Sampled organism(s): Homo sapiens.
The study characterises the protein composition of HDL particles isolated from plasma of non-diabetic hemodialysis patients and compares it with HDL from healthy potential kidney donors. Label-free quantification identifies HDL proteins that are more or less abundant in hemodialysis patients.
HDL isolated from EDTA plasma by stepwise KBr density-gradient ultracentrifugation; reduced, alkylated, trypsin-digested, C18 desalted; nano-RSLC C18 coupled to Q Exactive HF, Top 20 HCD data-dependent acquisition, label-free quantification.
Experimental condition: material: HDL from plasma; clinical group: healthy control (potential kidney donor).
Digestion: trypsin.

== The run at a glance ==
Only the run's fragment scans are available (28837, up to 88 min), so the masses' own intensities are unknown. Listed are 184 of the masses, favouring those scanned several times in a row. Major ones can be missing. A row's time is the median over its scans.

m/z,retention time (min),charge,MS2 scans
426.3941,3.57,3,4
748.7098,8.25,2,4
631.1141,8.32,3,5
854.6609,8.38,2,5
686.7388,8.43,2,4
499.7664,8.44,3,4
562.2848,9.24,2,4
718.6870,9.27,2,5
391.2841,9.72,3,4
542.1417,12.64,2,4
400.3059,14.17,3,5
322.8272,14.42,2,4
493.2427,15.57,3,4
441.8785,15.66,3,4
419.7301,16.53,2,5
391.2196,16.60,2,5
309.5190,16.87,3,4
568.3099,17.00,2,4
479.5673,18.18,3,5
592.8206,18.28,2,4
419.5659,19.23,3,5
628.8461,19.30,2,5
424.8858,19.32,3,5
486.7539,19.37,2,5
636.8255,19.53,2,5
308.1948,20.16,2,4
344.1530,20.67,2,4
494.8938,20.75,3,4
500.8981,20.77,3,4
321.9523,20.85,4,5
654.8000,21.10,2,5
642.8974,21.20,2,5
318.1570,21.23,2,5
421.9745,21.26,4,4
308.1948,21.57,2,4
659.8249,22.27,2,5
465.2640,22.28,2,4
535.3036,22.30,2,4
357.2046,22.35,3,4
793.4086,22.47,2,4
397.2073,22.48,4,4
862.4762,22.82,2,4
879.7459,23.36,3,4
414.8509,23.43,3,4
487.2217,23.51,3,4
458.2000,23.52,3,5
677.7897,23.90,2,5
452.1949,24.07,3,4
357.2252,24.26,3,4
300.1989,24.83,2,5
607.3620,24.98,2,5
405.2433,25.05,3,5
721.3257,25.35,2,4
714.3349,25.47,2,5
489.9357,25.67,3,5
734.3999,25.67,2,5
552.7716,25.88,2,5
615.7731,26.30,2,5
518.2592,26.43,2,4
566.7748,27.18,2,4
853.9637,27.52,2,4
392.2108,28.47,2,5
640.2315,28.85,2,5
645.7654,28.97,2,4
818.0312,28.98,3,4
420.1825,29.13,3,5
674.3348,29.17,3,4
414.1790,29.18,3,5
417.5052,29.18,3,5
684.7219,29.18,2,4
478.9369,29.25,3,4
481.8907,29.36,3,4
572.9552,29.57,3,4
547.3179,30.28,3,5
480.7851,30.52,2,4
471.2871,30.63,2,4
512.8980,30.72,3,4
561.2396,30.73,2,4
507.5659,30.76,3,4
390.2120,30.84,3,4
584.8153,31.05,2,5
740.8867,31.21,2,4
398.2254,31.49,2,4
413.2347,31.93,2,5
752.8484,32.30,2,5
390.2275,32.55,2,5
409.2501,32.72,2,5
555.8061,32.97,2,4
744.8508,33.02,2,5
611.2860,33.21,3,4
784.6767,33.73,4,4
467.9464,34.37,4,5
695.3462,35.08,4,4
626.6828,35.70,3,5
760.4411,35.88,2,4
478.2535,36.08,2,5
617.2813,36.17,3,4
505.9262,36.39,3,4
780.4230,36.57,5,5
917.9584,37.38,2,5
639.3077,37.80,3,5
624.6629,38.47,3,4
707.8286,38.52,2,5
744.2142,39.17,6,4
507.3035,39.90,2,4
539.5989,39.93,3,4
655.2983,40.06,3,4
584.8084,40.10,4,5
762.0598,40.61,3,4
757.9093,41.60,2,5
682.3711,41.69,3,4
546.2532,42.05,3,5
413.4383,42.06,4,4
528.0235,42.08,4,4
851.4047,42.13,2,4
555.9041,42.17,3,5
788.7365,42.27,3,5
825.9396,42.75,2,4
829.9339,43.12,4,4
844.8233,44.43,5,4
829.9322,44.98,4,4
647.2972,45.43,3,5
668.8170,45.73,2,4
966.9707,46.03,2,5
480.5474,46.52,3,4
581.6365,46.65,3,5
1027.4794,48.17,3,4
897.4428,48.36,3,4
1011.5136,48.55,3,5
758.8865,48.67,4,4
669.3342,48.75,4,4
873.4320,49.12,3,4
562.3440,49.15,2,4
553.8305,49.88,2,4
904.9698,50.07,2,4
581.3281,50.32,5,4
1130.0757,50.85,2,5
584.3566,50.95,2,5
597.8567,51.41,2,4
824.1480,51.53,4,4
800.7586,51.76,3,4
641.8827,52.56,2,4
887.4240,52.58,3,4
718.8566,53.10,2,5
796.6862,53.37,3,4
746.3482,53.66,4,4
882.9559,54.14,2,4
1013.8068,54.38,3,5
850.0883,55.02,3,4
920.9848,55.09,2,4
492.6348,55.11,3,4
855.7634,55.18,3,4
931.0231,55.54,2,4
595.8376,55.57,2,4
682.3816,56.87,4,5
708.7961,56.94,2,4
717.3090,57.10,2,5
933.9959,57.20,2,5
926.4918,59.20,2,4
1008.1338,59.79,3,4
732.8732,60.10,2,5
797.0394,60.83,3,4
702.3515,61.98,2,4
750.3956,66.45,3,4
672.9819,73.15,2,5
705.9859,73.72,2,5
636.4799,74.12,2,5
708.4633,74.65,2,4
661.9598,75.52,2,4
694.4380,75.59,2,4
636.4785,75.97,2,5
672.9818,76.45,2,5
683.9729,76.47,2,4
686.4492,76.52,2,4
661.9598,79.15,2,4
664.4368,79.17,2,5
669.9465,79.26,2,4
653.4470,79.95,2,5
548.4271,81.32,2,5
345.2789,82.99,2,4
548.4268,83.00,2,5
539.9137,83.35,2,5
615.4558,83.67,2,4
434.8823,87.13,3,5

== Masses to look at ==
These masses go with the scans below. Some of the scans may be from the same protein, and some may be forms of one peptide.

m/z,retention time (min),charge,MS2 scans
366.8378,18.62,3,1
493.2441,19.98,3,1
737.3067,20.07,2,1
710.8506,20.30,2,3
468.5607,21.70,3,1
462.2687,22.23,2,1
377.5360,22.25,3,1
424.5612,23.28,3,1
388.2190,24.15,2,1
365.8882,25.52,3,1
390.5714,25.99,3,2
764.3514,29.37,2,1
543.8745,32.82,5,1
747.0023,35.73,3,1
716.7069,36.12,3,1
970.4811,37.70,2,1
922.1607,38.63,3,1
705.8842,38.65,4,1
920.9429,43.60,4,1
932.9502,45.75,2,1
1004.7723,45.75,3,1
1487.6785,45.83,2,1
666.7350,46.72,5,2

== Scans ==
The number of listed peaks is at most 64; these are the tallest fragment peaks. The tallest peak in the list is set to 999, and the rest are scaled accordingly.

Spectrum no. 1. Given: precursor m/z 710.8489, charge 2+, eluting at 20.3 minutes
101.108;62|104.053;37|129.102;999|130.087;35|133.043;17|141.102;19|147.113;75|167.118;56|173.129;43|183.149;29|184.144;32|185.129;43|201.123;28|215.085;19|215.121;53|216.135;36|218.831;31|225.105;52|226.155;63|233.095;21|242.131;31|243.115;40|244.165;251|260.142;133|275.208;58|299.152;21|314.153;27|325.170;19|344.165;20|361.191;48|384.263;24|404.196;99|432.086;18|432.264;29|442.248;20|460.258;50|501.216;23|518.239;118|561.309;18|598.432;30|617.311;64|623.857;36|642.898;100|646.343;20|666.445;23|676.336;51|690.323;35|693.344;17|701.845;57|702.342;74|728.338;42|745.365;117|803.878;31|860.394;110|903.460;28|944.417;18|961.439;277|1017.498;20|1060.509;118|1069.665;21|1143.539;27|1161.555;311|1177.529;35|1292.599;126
Ranked matches:
  KMTVTDQVNC[+57.0215]PK [99%]
From: Apolipoprotein D (APOD, P05090)
Fragment ions: 101.108 [a1], 104.053 [Imm-M], 129.102 [y1-H2O], 130.087 [y1-NH3], 133.043 [Imm-C(cam)], 147.113 [y1], 173.129 [int TV-CO], 201.123 [int TV], 215.085 [int MT-H2O], 226.155 [y2-H2O], 233.095 [int MT], 242.131 [b2-H2O], 243.115 [b2-NH3], 244.165 [y2], 260.142 [b2], 344.165 [b3-NH3], 361.191 [b3], 404.196 [y3], 432.264 [a4], 442.248 [b4-H2O], 460.258 [b4], 501.216 [y4-NH3], 518.239 [y4], 561.309 [b5], 617.311 [y5], 676.336 [b6], 701.845 [prec-H2O++], 702.342 [prec-NH3++], 728.338 [y6-NH3], 745.365 [y6], 860.394 [y7], 903.460 [b8], 944.417 [y8-NH3], 961.439 [y8], 1017.498 [b9], 1060.509 [y9], 1143.539 [y10-H2O], 1161.555 [y10], 1177.529 [b10], 1292.599 [y11]

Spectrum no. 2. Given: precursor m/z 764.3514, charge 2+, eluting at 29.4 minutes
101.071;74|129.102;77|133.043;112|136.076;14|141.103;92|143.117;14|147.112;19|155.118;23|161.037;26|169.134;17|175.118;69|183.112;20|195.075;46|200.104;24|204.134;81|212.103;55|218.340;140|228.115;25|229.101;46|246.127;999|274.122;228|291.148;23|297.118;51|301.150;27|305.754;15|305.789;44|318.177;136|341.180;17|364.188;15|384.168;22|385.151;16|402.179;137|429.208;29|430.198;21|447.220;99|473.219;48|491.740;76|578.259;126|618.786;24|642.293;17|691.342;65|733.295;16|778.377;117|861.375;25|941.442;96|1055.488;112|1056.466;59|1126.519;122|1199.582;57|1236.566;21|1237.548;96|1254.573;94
Ranked matches:
  C[+57.0215]IQANYSLMENGK [99%]
From: Apolipoprotein D (APOD, P05090)
Fragment ions: 101.071 [Imm-Q], 129.102 [y1-H2O], 133.043 [a1], 136.076 [Imm-Y], 147.112 [y1], 200.104 [int QA], 204.134 [y2], 246.127 [a2], 274.122 [b2], 301.150 [y3-NH3], 318.177 [y3], 364.188 [int YSL], 384.168 [b3-H2O], 385.151 [b3-NH3], 402.179 [b3], 429.208 [y4-H2O], 430.198 [y4-NH3], 447.220 [y4], 473.219 [b4], 578.259 [y5], 618.786 [y11-H2O++], 691.342 [y6], 733.295 [b6-NH3], 778.377 [y7], 941.442 [y8], 1055.488 [y9], 1126.519 [y10], 1236.566 [y11-H2O], 1237.548 [y11-NH3], 1254.573 [y11]

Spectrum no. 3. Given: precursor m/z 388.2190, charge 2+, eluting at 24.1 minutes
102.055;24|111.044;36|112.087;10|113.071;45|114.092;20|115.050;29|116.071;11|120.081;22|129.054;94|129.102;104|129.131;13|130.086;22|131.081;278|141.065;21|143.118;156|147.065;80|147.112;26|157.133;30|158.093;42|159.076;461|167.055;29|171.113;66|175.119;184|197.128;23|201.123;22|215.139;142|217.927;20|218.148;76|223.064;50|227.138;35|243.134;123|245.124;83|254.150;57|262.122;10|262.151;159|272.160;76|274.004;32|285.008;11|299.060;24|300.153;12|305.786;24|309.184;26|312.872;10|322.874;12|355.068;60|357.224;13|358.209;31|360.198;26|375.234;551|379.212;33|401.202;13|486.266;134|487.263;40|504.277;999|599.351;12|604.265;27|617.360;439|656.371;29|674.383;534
Ranked matches:
  TGLELSR [99%]
From: Phospholipid transfer protein (PLTP, P55058)
Fragment ions: 102.055 [Imm-E], 112.087 [Imm-R-NH3], 131.081 [a2], 141.065 [b2-H2O], 143.118 [int GL-CO], 158.093 [y1-NH3], 159.076 [b2], 171.113 [int GL], 175.119 [y1], 201.123 [int LS], 215.139 [int LE-CO], 243.134 [int LE], 245.124 [y2-NH3], 254.150 [b3-H2O], 262.151 [y2], 272.160 [b3], 300.153 [int GLE], 309.184 [y5++], 357.224 [y3-H2O], 358.209 [y3-NH3], 375.234 [y3], 379.212 [prec-H2O++], 401.202 [b4], 486.266 [y4-H2O], 504.277 [y4], 599.351 [y5-H2O], 617.360 [y5], 656.371 [y6-H2O], 674.383 [y6]

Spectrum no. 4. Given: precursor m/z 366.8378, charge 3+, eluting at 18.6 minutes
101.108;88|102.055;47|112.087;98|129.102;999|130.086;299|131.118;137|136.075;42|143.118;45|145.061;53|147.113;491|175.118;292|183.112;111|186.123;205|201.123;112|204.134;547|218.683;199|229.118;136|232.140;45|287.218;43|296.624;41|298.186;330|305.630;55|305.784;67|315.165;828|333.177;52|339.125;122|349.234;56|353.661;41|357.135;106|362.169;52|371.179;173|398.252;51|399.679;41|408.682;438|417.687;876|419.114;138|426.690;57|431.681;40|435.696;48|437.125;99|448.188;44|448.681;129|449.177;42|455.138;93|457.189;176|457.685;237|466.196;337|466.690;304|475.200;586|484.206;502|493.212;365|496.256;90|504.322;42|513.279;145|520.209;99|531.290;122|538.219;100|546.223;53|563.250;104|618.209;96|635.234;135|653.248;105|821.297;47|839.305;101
Ranked matches:
  LDELRDEGK, carrying an aluminium ion in place of three protons (+23.958 Da) at an undetermined site [90%]
From: Albumin (ALB, P02768)
Fragment ions: 101.108 [Imm-K], 102.055 [Imm-E], 112.087 [Imm-R-NH3], 129.102 [y1-H2O], 130.086 [y1-NH3], 147.113 [y1], 186.123 [y2-H2O], 201.123 [a2], 204.134 [y2], 229.118 [b2], 305.630 [y5-H2O++], 339.125 [y3-H2O], 357.135 [y3], 362.169 [y6-H2O++], 371.179 [y6++], 426.690 [y7-H2O++], 435.696 [y7++], 448.188 [b7++], 455.138 [y4-NH3], 484.206 [y8-H2O++], 493.212 [y8++], 538.219 [int LRDE[+23.9581]]

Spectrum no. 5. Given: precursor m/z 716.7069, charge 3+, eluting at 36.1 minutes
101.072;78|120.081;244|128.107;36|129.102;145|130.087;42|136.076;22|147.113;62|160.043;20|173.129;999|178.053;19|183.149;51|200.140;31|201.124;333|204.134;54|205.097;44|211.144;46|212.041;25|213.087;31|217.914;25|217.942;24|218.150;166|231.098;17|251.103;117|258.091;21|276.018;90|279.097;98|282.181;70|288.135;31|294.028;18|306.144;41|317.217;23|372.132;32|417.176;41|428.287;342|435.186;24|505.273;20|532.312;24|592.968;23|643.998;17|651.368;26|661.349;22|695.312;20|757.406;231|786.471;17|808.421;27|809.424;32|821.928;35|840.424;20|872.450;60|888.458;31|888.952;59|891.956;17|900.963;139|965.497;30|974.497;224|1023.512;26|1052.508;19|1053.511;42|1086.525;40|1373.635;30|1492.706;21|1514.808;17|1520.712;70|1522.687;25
Ranked matches:
  TVFGTEPDMIRDGSTIPIAK [99%]
From: Beta-Ala-His dipeptidase (CNDP1, Q96KN2)
Fragment ions: 120.081 [Imm-F], 129.102 [y1-H2O], 130.087 [y1-NH3], 147.113 [y1], 173.129 [a2], 183.149 [int IP-CO], 200.140 [y2-H2O], 201.124 [b2], 205.097 [int FG], 211.144 [int IP], 213.087 [int PD], 218.150 [y2], 231.098 [int TE], 282.181 [int PIA], 288.135 [int FGT-H2O], 306.144 [int FGT], 428.287 [y4], 435.186 [int FGTE], 651.368 [y12++], 757.406 [y14++], 786.471 [y8], 821.928 [y15++], 872.450 [y16++], 891.956 [y17-H2O++], 900.963 [y17++], 965.497 [y18-H2O++], 974.497 [y18++]

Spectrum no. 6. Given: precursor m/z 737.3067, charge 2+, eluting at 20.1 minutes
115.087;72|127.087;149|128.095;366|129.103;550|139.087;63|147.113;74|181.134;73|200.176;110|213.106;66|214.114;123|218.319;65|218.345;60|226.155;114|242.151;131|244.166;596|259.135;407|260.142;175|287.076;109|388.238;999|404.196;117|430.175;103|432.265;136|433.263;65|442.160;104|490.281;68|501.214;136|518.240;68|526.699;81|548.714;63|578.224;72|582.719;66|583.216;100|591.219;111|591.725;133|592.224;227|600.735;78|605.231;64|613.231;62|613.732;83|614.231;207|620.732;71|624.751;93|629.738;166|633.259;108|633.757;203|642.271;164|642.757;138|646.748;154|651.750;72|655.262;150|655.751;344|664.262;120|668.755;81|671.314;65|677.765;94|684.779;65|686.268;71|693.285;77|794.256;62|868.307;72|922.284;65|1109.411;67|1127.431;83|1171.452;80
Ranked matches:
  KMTVTDQVNC[+57.0215]PK and an iron(III) ion in place of three protons (+52.911 Da), position not fixed by the fragments [40%]
From: Apolipoprotein D (APOD, P05090), if the peptide is right
Fragment ions: 129.103 [y1-H2O], 147.113 [y1], 226.155 [y2-H2O], 244.166 [y2], 260.142 [b2], 404.196 [y3], 501.214 [y4-NH3], 518.240 [y4]

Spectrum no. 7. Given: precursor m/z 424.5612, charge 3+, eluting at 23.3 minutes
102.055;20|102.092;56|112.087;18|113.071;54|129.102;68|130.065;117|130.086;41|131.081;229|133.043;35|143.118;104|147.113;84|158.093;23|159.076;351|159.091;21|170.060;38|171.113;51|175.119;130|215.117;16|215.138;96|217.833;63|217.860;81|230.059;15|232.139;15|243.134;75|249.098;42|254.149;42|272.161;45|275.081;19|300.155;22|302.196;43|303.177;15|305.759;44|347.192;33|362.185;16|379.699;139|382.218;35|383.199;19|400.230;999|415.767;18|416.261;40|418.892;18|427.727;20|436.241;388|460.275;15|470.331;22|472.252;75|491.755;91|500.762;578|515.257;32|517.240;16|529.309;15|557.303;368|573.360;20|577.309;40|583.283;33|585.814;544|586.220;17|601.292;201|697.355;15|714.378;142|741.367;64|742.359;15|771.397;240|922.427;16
Compared with scan 3, the neutral mass is about 496.24 Da heavier. The peaks in common include that scan's b2, b3 and y1. Shifted by that mass, divided by the ion's charge: that scan's y5++ to 557.303 (y10++ here).
Ranked matches:
  TGLELSRDPAGR [99%]
From: Phospholipid transfer protein (PLTP, P55058)
Fragment ions: 102.055 [Imm-E], 112.087 [Imm-R-NH3], 131.081 [a2], 143.118 [int GL-CO], 158.093 [y1-NH3], 159.076 [b2], 171.113 [int GL], 175.119 [y1], 215.138 [int LE-CO], 232.139 [y2], 243.134 [int LE], 254.149 [b3-H2O], 272.161 [b3], 300.155 [int GLE], 303.177 [y3], 379.699 [y7++], 382.218 [y4-H2O], 400.230 [y4], 436.241 [y8++], 472.252 [int LSRD], 491.755 [y9-H2O++], 500.762 [y9++], 515.257 [y5], 557.303 [y10++], 585.814 [y11++], 741.367 [y7-NH3]

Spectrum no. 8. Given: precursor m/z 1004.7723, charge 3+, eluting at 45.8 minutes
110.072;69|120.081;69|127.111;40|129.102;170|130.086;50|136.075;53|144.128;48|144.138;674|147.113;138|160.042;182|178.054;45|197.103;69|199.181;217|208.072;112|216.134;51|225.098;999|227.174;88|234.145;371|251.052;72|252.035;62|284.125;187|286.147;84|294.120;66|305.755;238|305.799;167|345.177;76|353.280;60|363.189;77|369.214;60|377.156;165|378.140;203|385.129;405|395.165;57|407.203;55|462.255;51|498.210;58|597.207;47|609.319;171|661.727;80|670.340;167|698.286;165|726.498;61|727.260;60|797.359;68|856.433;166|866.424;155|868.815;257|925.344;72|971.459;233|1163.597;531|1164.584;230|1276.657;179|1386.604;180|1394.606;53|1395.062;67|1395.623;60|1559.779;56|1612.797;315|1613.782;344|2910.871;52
Ranked matches:
  SHC[+57.0215]IAEVENDEMPADLPSLAADFVESK, carrying a potassium ion in place of a proton (+37.956 Da) at an undetermined site [90%]
From: Albumin (ALB, P02768)
Fragment ions: 110.072 [Imm-H], 120.081 [Imm-F], 129.102 [y1-H2O], 130.086 [y1-NH3], 147.113 [y1], 197.103 [a2], 216.134 [y2-H2O], 225.098 [b2], 234.145 [y2], 284.125 [int PAD], 345.177 [y3-H2O], 363.189 [y3], 369.214 [int PSLA], 385.129 [b3], 462.255 [y4], 498.210 [b4], 597.207 [b10++], 609.319 [y5], 661.727 [b11++], 698.286 [b6], 727.260 [b12++], 797.359 [b7], 866.424 [y8], 868.815 [b15++], 925.344 [b16++], 1163.597 [y11], 1276.657 [y12], 1394.606 [y25++], 1559.779 [y15]

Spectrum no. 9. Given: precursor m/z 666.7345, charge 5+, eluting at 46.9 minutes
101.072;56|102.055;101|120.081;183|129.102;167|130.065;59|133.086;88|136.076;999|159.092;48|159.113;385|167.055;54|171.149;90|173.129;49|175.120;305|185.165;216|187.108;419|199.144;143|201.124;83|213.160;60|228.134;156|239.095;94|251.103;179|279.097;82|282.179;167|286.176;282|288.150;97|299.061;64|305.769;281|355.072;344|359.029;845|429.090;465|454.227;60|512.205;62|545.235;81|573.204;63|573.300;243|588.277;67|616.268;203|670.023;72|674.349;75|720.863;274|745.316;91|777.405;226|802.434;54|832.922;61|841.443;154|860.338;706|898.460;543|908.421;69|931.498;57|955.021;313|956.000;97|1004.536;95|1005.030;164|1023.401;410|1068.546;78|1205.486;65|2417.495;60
Ranked matches:
  RMPC[+57.0215]AEDYLSVVLNQLC[+57.0215]VLHEKTPVSDR [99%]
From: Albumin (ALB, P02768)
Fragment ions: 101.072 [Imm-Q], 102.055 [Imm-E], 136.076 [Imm-Y], 159.113 [int SV-CO], 171.149 [int VV-CO], 173.129 [int LS-CO], 175.120 [y1], 185.165 [int VL-CO], 187.108 [int SV], 199.144 [int VV], 201.124 [int LS], 213.160 [int VL], 228.134 [int LN], 251.103 [int DY-CO], 279.097 [int DY], 286.176 [int SVV], 288.150 [b2], 512.205 [b8++], 545.235 [b4], 573.300 [y5], 588.277 [a5], 616.268 [b5], 670.023 [y17+++], 674.349 [y6], 720.863 [y12++], 745.316 [b6], 777.405 [y13++], 802.434 [y7], 832.922 [y14-NH3++], 841.443 [y14++], 860.338 [b7], 898.460 [y15++], 931.498 [y8], 1004.536 [y17++], 1005.030 [y17++ 13C], 1023.401 [b8], 1068.546 [y9]

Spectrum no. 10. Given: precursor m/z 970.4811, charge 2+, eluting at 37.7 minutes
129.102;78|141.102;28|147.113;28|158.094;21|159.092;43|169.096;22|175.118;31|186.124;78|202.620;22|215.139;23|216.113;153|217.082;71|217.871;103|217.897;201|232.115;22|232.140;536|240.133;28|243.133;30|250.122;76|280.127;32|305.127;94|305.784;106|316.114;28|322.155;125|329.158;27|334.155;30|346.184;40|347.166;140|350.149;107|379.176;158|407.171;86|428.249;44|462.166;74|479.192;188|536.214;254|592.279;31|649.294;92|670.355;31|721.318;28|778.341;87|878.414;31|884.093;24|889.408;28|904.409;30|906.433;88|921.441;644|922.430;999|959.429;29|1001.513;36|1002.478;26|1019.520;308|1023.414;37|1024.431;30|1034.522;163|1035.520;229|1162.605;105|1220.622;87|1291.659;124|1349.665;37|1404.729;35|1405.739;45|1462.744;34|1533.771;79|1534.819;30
Ranked matches:
  [+57.0215]-WYEIEKIPTTFENGR [75%]
From: Apolipoprotein D (APOD, P05090), if the peptide is right
Fragment ions: 158.094 [y1-NH3], 159.092 [Imm-W], 175.118 [y1], 215.139 [int EI-CO], 216.113 [a1], 232.140 [y2], 243.133 [int EI], 329.158 [y3-NH3], 346.184 [y3], 379.176 [a2], 407.171 [b2], 536.214 [b3], 649.294 [b4], 778.341 [b5], 889.408 [b6-NH3], 904.409 [y8-NH3], 906.433 [b6], 921.441 [y8], 1001.513 [b7-H2O], 1002.478 [b7-NH3], 1019.520 [b7], 1034.522 [y9], 1162.605 [y10], 1291.659 [y11], 1404.729 [y12], 1405.739 [y12 13C], 1533.771 [y13]

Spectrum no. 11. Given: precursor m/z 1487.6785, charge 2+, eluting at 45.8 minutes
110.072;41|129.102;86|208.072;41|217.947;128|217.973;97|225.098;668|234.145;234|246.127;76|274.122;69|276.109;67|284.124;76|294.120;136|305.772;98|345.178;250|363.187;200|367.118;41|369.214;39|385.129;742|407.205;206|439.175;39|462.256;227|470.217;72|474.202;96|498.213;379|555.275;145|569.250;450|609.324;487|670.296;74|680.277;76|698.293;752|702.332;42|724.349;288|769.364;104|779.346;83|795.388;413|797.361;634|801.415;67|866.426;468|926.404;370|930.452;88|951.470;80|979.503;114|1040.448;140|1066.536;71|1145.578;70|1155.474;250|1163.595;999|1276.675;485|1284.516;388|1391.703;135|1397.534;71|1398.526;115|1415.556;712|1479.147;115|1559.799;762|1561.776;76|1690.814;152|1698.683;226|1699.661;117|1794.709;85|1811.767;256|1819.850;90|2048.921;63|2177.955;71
Against scan 8, this peptide measures about 37.95 Da lighter. Recurring here: scan 8's y2, y3, y4, y5, y8, y11, y12 and y15.
Ranked matches:
  SHC[+57.0215]IAEVENDEMPADLPSLAADFVESK [99%]
From: Albumin (ALB, P02768)
Fragment ions: 110.072 [Imm-H], 129.102 [y1-H2O], 225.098 [b2], 234.145 [y2], 246.127 [int C[+57.0215]I-CO], 274.122 [int C[+57.0215]I], 284.124 [int PAD], 345.178 [y3-H2O], 363.187 [y3], 367.118 [b3-H2O], 369.214 [int PSLA], 385.129 [b3], 462.256 [y4], 470.217 [a4], 474.202 [int C[+57.0215]IAE], 498.213 [b4], 555.275 [int PSLAAD], 569.250 [b5], 609.324 [y5], 670.296 [a6], 680.277 [b6-H2O], 698.293 [b6], 724.349 [y6], 769.364 [a7], 779.346 [b7-H2O], 795.388 [y7], 797.361 [b7], 866.426 [y8], 926.404 [b8], 979.503 [y9], 1040.448 [b9], 1066.536 [y10], 1145.578 [y11-H2O], 1155.474 [b10], 1163.595 [y11], 1276.675 [y12], 1284.516 [b11], 1391.703 [y13], 1397.534 [b12-H2O], 1398.526 [b12-NH3], 1415.556 [b12], 1559.799 [y15], 1698.683 [b15], 1811.767 [b16]

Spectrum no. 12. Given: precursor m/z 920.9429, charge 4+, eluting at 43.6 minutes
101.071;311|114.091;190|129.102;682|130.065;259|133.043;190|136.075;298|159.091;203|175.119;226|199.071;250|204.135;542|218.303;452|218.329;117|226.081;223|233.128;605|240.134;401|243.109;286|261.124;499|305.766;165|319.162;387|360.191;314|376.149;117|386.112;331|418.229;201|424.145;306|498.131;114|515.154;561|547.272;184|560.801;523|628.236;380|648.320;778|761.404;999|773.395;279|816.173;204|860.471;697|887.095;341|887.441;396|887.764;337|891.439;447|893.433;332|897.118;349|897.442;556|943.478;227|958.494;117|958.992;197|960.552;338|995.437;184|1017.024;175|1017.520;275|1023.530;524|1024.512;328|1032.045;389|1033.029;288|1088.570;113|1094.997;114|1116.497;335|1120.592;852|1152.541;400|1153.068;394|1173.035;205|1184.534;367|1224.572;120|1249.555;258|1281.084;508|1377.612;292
Ranked matches:
  GTVC[+57.0215]FYGHLDVQPADRGDGWLTDPYVLTEVDGK [90%]
From: Beta-Ala-His dipeptidase (CNDP1, Q96KN2)
Fragment ions: 101.071 [Imm-Q], 129.102 [y1-H2O], 133.043 [Imm-C(cam)], 136.075 [Imm-Y], 159.091 [Imm-W], 204.135 [y2], 240.134 [b3-H2O], 319.162 [y3], 360.191 [int PYV], 376.149 [int DPY], 418.229 [y4], 547.272 [y5], 560.801 [y10++], 648.320 [y6], 761.404 [y7], 860.471 [y8], 1023.530 [y9], 1116.497 [b20++], 1120.592 [y10], 1152.541 [y21++], 1173.035 [b21++], 1249.555 [b11], 1281.084 [b23++], 1377.612 [b12]

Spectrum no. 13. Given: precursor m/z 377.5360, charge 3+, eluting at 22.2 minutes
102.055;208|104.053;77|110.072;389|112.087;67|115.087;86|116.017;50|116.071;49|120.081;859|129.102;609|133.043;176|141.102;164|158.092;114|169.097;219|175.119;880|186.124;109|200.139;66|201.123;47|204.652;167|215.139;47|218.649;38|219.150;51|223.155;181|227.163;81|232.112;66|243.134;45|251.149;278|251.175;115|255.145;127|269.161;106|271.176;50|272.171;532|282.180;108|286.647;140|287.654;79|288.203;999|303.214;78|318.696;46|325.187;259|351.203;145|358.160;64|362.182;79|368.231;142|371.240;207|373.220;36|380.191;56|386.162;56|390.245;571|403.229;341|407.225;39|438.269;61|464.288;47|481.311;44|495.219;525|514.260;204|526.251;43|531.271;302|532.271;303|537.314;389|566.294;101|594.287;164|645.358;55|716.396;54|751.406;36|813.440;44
Ranked matches:
  HLEDVFSKR [99%]
From: Beta-Ala-His dipeptidase (CNDP1, Q96KN2)
Fragment ions: 102.055 [Imm-E], 110.072 [Imm-H], 112.087 [Imm-R-NH3], 120.081 [Imm-F], 158.092 [y1-NH3], 175.119 [y1], 215.139 [int LE-CO], 223.155 [a2], 243.134 [int LE], 251.149 [b2], 269.161 [y4++], 303.214 [y2], 318.696 [y5++], 358.160 [int LED], 362.182 [b3-H2O], 373.220 [y3-NH3], 380.191 [b3], 390.245 [y3], 495.219 [b4], 537.314 [y4], 566.294 [a5], 594.287 [b5], 751.406 [y6]

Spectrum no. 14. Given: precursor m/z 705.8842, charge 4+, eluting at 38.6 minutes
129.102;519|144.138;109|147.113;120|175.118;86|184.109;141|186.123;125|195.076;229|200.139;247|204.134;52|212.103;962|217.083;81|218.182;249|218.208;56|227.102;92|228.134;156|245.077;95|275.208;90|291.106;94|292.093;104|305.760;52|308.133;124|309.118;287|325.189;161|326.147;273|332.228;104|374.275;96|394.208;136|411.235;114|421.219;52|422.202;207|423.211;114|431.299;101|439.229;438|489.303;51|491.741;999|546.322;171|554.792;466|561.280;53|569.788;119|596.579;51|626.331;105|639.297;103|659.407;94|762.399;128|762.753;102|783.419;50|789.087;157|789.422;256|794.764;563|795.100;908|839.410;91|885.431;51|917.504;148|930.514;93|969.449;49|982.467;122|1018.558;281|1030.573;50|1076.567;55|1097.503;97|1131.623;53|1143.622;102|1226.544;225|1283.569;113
Ranked matches:
  NPNLPPETVDSLK[+57.0215]NILTSNNIDVKK [15%]
  NPNLPPE[+57.0215]TVDSLKNILTSNNIDVKK [10%]
  NPNLPPETVD[+57.0215]SLKNILTSNNIDVKK [10%]
Too few site-determining ions to place the modification firmly.
From: Apolipoprotein D (APOD, P05090), if the peptide is right
Fragment ions (first sequence): 129.102 [y1-H2O], 147.113 [y1], 184.109 [a2], 195.076 [b2-NH3], 212.103 [b2], 275.208 [y2], 308.133 [b3-H2O], 309.118 [b3-NH3], 325.189 [int PNL], 326.147 [b3], 374.275 [y3], 411.235 [a4], 421.219 [b4-H2O], 422.202 [b4-NH3], 439.229 [b4], 489.303 [y4], 639.297 [int PPETVD], 794.764 [y21+++], 795.100 [y21+++ 13C], 917.504 [y8], 1018.558 [y9], 1131.623 [y10]

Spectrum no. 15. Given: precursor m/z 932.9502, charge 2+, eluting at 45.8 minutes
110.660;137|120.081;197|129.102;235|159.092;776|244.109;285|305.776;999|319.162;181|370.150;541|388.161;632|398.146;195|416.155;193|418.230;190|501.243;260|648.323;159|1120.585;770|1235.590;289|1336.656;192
Against scan 12, this peptide measures about 1815.86 Da lighter. Shared peaks include that scan's y3, y4, y6 and y10.
Ranked matches:
  GDGWLTDPYVLTEVDGK [90%]
From: Beta-Ala-His dipeptidase (CNDP1, Q96KN2)
Fragment ions: 129.102 [y1-H2O], 159.092 [Imm-W], 244.109 [int GW], 319.162 [y3], 388.161 [a4], 398.146 [b4-H2O], 416.155 [b4], 418.230 [y4], 648.323 [y6], 1120.585 [y10], 1336.656 [y12]

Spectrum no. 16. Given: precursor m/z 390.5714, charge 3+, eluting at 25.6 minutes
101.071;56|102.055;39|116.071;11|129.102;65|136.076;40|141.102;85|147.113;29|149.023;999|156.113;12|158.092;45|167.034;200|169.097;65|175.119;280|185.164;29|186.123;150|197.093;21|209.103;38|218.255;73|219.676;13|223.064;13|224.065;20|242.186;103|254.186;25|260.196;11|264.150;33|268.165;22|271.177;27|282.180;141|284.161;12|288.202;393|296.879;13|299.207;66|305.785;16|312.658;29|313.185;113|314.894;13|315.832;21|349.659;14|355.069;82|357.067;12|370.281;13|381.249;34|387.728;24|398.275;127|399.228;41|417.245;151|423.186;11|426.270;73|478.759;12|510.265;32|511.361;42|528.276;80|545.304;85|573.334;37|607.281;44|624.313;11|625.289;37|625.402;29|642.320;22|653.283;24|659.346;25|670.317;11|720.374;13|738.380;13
Ranked matches:
  [+57.0215]-IKVLNQELR [55%]
  IK[+57.0215]VLNQELR [20%]
Too few site-determining ions to place the modification firmly.
From: Apolipoprotein D (APOD, P05090), if the peptide is right
Fragment ions (first sequence): 101.071 [Imm-Q], 102.055 [Imm-E], 141.102 [b2-H2O++], 158.092 [y1-NH3], 175.119 [y1], 264.150 [y4-H2O++], 271.177 [y2-NH3], 282.180 [b2-NH3], 288.202 [y2], 299.207 [b2], 370.281 [a3], 381.249 [b3-NH3], 398.275 [b3], 417.245 [y3], 511.361 [b4], 528.276 [y4-NH3], 545.304 [y4], 625.402 [b5], 642.320 [y5-NH3], 659.346 [y5]

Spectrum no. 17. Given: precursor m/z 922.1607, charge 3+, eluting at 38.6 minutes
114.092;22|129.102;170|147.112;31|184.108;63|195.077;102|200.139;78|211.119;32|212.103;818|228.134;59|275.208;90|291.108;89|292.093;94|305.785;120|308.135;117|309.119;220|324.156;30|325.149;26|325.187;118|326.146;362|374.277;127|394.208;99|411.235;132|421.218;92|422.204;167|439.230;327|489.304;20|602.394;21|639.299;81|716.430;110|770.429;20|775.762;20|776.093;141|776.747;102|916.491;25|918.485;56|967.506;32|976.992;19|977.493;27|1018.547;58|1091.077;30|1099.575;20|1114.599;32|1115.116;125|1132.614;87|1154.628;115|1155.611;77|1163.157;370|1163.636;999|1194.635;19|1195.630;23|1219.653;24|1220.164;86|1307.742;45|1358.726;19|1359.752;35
Ranked matches:
  NPNLPPETVDSLKNILTSN[+0.9840]NIDVKK [85%]
  NPNLPPETVDSLKNILTSNN[+0.9840]IDVKK [5%]
Too few site-determining ions to place the modification firmly.
From: Apolipoprotein D (APOD, P05090)
Fragment ions (first sequence): 129.102 [y1-H2O], 147.112 [y1], 184.108 [a2], 195.077 [b2-NH3], 200.139 [int NL-CO], 212.103 [b2], 228.134 [int NL], 275.208 [y2], 308.135 [b3-H2O], 309.119 [b3-NH3], 324.156 [int PPE], 325.187 [int PNL], 326.146 [b3], 374.277 [y3], 411.235 [a4], 421.218 [b4-H2O], 422.204 [b4-NH3], 439.230 [b4], 489.304 [y4], 602.394 [y5], 639.299 [int PPETVD], 716.430 [y6], 916.491 [prec-NH3+++], 918.485 [y8], 967.506 [b18++], 1114.599 [y10-H2O], 1115.116 [y20++], 1132.614 [y10], 1154.628 [y21-H2O++], 1163.636 [y21++], 1220.164 [y22++], 1359.752 [y12]

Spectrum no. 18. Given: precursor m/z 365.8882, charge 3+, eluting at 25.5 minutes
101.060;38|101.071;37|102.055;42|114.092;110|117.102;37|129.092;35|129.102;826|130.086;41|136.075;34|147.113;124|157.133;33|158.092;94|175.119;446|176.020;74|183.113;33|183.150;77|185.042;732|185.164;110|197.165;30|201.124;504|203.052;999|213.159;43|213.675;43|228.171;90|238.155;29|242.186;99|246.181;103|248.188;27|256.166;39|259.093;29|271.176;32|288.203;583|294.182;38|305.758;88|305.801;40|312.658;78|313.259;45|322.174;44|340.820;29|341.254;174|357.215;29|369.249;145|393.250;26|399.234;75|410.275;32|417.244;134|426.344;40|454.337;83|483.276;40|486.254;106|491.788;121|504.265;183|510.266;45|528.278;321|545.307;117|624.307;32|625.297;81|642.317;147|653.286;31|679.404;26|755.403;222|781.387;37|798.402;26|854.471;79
Ranked matches:
  IKVLN[-17.0265]QELR [45%]
  IKVLNQ[-17.0265]ELR [30%]
Too few site-determining ions to place the modification firmly.
From: Apolipoprotein D (APOD, P05090), if the peptide is right
Fragment ions (first sequence): 101.071 [Imm-Q], 102.055 [Imm-E], 158.092 [y1-NH3], 175.119 [y1], 242.186 [b2], 271.176 [y2-NH3], 288.203 [y2], 312.658 [y5-H2O++], 313.259 [a3], 341.254 [b3], 399.234 [y3-H2O], 417.244 [y3], 426.344 [a4], 454.337 [b4], 483.276 [y8-NH3++], 491.788 [y8++], 528.278 [y4-NH3], 545.307 [y4], 624.307 [y5-H2O], 625.297 [y5-NH3], 642.317 [y5], 755.403 [y6], 854.471 [y7]

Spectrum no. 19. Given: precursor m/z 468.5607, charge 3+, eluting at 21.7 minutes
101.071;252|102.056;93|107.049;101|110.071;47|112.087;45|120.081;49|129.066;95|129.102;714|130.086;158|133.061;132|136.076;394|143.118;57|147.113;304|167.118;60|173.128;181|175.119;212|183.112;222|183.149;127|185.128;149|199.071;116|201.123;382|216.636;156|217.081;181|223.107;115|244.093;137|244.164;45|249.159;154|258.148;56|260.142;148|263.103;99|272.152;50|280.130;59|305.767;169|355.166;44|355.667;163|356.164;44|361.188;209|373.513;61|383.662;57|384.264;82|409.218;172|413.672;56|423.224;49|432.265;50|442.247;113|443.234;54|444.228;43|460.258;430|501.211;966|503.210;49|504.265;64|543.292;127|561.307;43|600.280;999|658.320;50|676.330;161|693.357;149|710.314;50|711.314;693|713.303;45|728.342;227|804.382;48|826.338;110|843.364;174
Relative to scan 1, this peptide measures about 17.02 Da lighter. The peaks in common include scan 1's b2, b3, b4, b5, b6, y1 and y2. Moved by the same mass: that scan's y4 to 501.211, y5 to 600.280, y6 to 728.342, y7 to 843.364.
Ranked matches:
  KMTVTDQVN[-17.0265]C[+57.0215]PK [75%]
From: Apolipoprotein D (APOD, P05090), if the peptide is right
Fragment ions: 101.071 [Imm-Q], 129.102 [y1-H2O], 130.086 [y1-NH3], 147.113 [y1], 173.128 [int TV-CO], 183.112 [int TV-H2O], 199.071 [int TD-H2O], 201.123 [int TV], 217.081 [int TD], 244.093 [int DQ], 244.164 [y2], 260.142 [b2], 272.152 [b5-H2O++], 356.164 [y6-NH3++], 361.188 [b3], 413.672 [y7-NH3++], 432.265 [a4], 442.247 [b4-H2O], 443.234 [b4-NH3], 460.258 [b4], 501.211 [y4], 543.292 [b5-H2O], 561.307 [b5], 600.280 [y5], 658.320 [b6-H2O], 676.330 [b6], 711.314 [y6-NH3], 728.342 [y6], 804.382 [b7], 826.338 [y7-NH3], 843.364 [y7]

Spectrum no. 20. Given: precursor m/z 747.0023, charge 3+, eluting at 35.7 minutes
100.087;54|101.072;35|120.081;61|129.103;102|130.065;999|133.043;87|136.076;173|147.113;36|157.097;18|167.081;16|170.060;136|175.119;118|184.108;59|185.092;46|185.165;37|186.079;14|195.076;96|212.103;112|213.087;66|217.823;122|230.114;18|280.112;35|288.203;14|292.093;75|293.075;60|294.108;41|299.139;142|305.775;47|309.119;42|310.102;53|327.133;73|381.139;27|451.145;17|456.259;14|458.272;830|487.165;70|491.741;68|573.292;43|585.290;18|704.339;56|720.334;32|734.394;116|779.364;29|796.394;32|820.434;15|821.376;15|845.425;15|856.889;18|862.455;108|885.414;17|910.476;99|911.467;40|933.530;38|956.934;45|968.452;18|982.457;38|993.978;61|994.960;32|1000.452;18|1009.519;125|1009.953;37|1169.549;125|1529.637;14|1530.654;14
Ranked matches:
  NPDAEIRPW[+31.9898]C[+57.0215]YTMDPSVR [85%]
From: Apolipoprotein(a) (LPA, P08519)
Fragment ions: 133.043 [Imm-C(cam)], 136.076 [Imm-Y], 175.119 [y1], 184.108 [a2], 195.076 [b2-NH3], 212.103 [b2], 299.139 [a3], 309.119 [b3-H2O], 310.102 [b3-NH3], 327.133 [b3], 381.139 [b4-NH3], 458.272 [y4], 573.292 [y5], 704.339 [y6], 779.364 [b7-NH3], 796.394 [b7], 856.889 [y13++], 956.934 [y15++], 968.452 [y8]

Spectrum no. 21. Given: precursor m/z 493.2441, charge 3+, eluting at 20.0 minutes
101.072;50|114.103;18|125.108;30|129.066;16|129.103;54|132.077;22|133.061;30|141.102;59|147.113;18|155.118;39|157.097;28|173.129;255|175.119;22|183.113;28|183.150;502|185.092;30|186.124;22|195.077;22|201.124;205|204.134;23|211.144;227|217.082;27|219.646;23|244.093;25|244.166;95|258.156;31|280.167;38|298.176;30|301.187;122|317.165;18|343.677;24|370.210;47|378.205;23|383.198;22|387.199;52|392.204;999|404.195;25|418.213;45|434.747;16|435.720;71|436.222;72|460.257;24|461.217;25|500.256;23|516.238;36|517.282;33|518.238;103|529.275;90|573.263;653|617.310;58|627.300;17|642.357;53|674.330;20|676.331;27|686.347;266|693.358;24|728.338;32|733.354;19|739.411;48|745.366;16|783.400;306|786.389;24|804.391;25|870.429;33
Ranked matches:
  [+57.0215]-KMTVTDQVNC[+57.0215]PK [25%]
  K[+57.0215]MTVTDQVNC[+57.0215]PK [10%]
Too few site-determining ions to place the modification firmly.
From: Apolipoprotein D (APOD, P05090), if the peptide is right
Fragment ions (first sequence): 101.072 [Imm-Q], 129.103 [y1-H2O], 147.113 [y1], 186.124 [b1], 244.166 [y2], 317.165 [b2], 404.195 [y3], 418.213 [b3], 500.256 [b4-NH3], 517.282 [b4], 518.238 [y4], 617.310 [y5], 728.338 [y6-NH3], 733.354 [b6], 745.366 [y6]

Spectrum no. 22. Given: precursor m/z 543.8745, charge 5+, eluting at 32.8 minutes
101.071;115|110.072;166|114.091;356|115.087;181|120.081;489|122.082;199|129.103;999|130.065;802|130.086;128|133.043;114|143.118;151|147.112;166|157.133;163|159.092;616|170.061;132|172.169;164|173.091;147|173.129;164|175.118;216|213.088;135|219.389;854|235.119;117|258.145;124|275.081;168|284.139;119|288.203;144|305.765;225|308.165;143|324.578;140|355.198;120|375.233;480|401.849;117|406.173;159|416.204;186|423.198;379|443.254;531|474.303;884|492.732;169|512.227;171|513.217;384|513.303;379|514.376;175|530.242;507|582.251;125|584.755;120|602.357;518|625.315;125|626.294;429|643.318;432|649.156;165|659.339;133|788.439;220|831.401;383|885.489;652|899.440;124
Ranked matches:
  KC[+57.0215]PGSIVGGC[+57.0215]VAHPHSWPWQVSLR [90%]
From: Apolipoprotein(a) (LPA, P08519)
Fragment ions: 101.071 [Imm-Q], 110.072 [Imm-H], 133.043 [Imm-C(cam)], 159.092 [Imm-W], 175.118 [y1], 235.119 [int HP], 258.145 [int GSI], 275.081 [int GGC[+57.0215]], 284.139 [int WP], 288.203 [y2], 355.198 [int PGSI], 375.233 [y3], 443.254 [y7++], 474.303 [y4], 512.227 [b5-H2O], 513.217 [b5-NH3], 530.242 [b5], 602.357 [y5], 625.315 [b6-H2O], 626.294 [b6-NH3], 643.318 [b6], 788.439 [y6], 885.489 [y7]

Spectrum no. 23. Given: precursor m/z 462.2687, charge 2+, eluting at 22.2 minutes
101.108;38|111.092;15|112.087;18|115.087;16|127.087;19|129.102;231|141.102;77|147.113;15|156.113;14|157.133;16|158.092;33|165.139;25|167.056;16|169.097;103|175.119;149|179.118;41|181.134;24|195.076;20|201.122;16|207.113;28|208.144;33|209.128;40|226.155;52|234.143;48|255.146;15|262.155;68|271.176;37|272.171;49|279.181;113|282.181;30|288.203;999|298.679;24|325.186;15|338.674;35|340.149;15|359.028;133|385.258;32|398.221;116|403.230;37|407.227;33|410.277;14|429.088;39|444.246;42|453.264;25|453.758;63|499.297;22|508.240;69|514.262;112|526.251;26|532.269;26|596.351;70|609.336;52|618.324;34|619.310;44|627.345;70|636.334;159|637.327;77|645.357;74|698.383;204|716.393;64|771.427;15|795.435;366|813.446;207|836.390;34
Ranked matches:
  KSGSYLIR [35%]
From: Ras GTPase-activating protein 1 (RASA1, P20936), if the peptide is right
Fragment ions: 101.108 [a1], 112.087 [Imm-R-NH3], 158.092 [y1-NH3], 175.119 [y1], 255.146 [b3-H2O], 271.176 [y2-NH3], 288.203 [y2], 398.221 [y7++], 453.264 [prec-H2O++], 453.758 [prec-NH3++], 618.324 [b6-H2O], 619.310 [b6-NH3], 636.334 [b6], 795.435 [y7]

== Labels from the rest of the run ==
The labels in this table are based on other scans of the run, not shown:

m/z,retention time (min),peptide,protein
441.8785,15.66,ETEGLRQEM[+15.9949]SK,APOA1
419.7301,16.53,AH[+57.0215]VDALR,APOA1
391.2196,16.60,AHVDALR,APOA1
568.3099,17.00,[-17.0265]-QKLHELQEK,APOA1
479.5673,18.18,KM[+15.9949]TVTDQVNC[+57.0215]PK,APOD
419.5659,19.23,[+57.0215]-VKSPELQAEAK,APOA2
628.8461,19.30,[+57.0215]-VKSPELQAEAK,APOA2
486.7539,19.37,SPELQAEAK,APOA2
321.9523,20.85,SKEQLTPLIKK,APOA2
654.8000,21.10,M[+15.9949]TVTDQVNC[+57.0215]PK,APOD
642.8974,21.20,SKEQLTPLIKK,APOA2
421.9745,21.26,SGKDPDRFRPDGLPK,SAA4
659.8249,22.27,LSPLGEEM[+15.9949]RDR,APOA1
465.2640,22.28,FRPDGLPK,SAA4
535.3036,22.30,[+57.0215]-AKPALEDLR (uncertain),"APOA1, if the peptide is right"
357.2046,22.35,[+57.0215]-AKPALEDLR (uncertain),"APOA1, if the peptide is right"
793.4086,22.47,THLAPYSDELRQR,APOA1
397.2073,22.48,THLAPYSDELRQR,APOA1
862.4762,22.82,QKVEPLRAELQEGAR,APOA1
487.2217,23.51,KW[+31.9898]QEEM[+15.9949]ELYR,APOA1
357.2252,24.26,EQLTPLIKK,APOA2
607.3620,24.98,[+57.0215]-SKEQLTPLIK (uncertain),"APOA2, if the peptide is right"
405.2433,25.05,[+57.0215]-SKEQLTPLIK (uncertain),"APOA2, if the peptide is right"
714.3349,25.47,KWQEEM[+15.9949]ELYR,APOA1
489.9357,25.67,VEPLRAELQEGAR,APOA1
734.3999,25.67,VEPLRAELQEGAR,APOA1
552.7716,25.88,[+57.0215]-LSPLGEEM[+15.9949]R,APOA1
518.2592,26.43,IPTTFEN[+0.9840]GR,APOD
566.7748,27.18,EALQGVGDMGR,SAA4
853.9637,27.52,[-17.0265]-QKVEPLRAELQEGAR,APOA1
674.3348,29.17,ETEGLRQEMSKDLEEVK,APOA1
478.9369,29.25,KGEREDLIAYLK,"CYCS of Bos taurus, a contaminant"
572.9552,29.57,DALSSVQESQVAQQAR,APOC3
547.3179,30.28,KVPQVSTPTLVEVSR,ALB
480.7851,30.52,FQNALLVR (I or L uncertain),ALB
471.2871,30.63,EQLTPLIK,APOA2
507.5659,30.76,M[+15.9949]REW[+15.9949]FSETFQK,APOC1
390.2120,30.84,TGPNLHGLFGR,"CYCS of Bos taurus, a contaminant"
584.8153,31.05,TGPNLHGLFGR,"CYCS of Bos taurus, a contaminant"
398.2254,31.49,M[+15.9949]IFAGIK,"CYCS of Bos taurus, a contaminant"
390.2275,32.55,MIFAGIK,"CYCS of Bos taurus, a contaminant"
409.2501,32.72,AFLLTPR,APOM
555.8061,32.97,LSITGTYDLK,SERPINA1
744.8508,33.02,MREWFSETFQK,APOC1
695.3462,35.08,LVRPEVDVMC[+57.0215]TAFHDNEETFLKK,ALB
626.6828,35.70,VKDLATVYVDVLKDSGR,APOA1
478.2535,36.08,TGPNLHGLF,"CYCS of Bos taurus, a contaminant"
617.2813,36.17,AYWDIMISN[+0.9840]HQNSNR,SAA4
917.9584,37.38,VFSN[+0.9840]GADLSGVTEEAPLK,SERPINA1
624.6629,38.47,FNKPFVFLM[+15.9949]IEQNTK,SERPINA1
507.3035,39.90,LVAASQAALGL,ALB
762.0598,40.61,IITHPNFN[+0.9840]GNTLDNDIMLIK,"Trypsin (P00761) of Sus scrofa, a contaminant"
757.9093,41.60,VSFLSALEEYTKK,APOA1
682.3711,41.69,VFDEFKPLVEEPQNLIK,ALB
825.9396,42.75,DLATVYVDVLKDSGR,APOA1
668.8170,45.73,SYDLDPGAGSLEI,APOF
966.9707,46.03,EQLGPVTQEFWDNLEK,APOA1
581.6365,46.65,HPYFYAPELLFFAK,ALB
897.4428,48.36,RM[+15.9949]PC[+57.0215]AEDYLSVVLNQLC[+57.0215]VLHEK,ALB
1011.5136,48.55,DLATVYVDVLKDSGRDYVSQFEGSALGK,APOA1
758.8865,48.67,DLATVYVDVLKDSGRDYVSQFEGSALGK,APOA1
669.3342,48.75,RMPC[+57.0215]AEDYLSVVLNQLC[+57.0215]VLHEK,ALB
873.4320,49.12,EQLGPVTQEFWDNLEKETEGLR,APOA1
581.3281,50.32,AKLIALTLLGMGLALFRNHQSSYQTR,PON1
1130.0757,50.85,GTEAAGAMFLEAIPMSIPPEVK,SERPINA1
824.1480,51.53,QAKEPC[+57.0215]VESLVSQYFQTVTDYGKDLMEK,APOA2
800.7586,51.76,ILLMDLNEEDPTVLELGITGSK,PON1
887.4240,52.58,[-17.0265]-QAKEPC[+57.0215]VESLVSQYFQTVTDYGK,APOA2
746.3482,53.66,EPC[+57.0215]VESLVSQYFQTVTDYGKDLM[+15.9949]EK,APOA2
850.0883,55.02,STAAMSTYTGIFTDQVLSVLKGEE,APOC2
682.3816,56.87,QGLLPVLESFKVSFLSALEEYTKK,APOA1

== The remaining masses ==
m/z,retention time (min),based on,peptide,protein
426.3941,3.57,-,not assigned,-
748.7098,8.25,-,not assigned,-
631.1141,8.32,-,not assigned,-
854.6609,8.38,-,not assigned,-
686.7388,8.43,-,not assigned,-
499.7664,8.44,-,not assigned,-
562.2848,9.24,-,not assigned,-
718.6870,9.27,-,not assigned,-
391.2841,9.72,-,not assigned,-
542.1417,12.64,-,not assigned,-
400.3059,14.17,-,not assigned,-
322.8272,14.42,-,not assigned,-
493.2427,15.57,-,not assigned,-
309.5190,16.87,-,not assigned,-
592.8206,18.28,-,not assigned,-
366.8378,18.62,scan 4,LDELRDEGK + an aluminium ion in place of three protons (+23.958 Da) (site open),ALB
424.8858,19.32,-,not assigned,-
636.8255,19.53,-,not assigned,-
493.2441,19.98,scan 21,[+57.0215]-KMTVTDQVNC[+57.0215]PK (only a guess),"APOD, if the peptide is right"
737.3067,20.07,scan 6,"KMTVTDQVNC[+57.0215]PK plus an iron(III) ion in place of three protons (+52.911 Da), site not determined (only a guess)","APOD, if the peptide is right"
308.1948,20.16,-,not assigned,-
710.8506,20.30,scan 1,KMTVTDQVNC[+57.0215]PK,APOD
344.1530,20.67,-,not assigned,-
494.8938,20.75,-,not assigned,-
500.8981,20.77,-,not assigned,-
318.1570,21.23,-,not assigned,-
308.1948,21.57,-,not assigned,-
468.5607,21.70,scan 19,KMTVTDQVN[-17.0265]C[+57.0215]PK (uncertain),"APOD, if the peptide is right"
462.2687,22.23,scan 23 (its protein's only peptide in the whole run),KSGSYLIR (only a guess),"RASA1, if the peptide is right (rests on one peptide)"
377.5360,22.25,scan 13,HLEDVFSKR,CNDP1
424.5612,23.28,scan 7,TGLELSRDPAGR,PLTP
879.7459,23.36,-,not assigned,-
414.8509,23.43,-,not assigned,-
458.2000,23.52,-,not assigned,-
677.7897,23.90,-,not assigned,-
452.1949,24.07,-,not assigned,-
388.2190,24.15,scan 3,TGLELSR,PLTP
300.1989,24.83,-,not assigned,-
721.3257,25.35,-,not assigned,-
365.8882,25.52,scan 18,IKVLN[-17.0265]QELR (only a guess),"APOD, if the peptide is right"
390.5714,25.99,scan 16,[+57.0215]-IKVLNQELR (uncertain),"APOD, if the peptide is right"
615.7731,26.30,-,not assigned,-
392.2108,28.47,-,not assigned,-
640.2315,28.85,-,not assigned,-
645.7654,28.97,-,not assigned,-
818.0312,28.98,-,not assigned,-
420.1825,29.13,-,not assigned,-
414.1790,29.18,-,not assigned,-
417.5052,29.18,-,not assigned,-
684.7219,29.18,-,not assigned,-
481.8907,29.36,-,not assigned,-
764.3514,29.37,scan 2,C[+57.0215]IQANYSLMENGK,APOD
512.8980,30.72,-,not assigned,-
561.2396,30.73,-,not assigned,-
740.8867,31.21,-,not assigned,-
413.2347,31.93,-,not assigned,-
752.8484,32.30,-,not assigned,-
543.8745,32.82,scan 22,KC[+57.0215]PGSIVGGC[+57.0215]VAHPHSWPWQVSLR,LPA
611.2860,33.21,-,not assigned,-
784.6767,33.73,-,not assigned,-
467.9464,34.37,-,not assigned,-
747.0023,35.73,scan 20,NPDAEIRPW[+31.9898]C[+57.0215]YTMDPSVR,LPA
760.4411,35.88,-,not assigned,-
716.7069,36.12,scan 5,TVFGTEPDMIRDGSTIPIAK,CNDP1
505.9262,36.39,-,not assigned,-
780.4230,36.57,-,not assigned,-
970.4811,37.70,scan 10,[+57.0215]-WYEIEKIPTTFENGR (uncertain),"APOD, if the peptide is right"
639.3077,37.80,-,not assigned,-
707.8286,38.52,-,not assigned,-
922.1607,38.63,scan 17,NPNLPPETVDSLKNILTSN[+0.9840]NIDVKK (site uncertain),APOD
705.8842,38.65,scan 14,NPNLPPETVDSLK[+57.0215]NILTSNNIDVKK (only a guess),"APOD, if the peptide is right"
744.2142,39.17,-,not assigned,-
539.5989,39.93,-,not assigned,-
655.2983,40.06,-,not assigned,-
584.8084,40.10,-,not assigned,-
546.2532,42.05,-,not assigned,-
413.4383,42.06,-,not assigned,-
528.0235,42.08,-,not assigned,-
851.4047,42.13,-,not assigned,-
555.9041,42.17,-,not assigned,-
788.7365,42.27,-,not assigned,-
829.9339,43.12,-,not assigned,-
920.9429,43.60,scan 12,GTVC[+57.0215]FYGHLDVQPADRGDGWLTDPYVLTEVDGK,CNDP1
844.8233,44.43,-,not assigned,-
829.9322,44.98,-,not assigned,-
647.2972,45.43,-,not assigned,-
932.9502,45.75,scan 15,GDGWLTDPYVLTEVDGK,CNDP1
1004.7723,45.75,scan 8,"SHC[+57.0215]IAEVENDEMPADLPSLAADFVESK and a potassium ion in place of a proton (+37.956 Da), position not fixed by the fragments",ALB
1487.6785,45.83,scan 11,SHC[+57.0215]IAEVENDEMPADLPSLAADFVESK,ALB
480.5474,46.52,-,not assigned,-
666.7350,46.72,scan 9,RMPC[+57.0215]AEDYLSVVLNQLC[+57.0215]VLHEKTPVSDR,ALB
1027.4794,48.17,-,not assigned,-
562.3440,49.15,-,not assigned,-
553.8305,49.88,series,"probably a PEG-type polymer or detergent, one of a series with steps of C2H4O",-
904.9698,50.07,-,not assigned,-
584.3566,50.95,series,"probably a PEG-type polymer or detergent, one of a series with steps of C2H4O",-
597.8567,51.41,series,"probably a PEG-type polymer or detergent, one of a series with steps of C2H4O",-
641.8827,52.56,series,"probably a PEG-type polymer or detergent, one of a series with steps of C2H4O",-
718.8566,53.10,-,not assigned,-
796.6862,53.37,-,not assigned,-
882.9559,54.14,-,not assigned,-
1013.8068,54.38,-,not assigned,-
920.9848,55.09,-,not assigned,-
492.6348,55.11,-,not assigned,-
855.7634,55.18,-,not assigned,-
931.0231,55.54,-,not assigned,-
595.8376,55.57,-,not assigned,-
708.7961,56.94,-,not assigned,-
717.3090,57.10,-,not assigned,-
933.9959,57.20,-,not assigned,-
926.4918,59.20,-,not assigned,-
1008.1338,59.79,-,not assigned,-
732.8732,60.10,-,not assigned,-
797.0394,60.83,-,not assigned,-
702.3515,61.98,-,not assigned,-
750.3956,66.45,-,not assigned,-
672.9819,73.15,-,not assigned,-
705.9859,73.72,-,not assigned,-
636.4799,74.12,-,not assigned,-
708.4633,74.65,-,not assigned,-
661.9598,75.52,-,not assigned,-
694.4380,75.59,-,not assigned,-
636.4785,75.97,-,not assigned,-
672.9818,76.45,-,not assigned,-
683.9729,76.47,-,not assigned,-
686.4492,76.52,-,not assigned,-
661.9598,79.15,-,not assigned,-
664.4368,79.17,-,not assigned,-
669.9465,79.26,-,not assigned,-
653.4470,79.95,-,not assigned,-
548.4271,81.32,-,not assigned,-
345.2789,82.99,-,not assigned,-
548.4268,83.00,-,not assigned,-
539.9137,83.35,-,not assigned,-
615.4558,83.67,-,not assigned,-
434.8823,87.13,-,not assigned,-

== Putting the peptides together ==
- Scans 1, 2 and 17: 3 peptides of Apolipoprotein D (APOD, P05090). These scans cover residues 61-73 and 152-187 of its 189 residues. Scans 6, 10, 14, 16, 18, 19 and 21 may belong here too.
- Scans 3 and 7: 2 peptides of Phospholipid transfer protein (PLTP, P55058). These scans cover residues 127-138 of its 493 residues.
- Scans 4, 8, 9 and 11: 3 peptides of Albumin (ALB, P02768). These scans cover residues 206-214, 311-337 and 469-496 of its 609 residues.
- Scans 5, 12, 13 and 15: 4 peptides of Beta-Ala-His dipeptidase (CNDP1, Q96KN2). These scans cover residues 125-157, 393-401 and 436-455 of its 507 residues.
- Scans 20 and 22: 2 peptides of Apolipoprotein(a) (LPA, P08519). These scans cover residues 1105-1122 and 1815-1838 of its 2040 residues.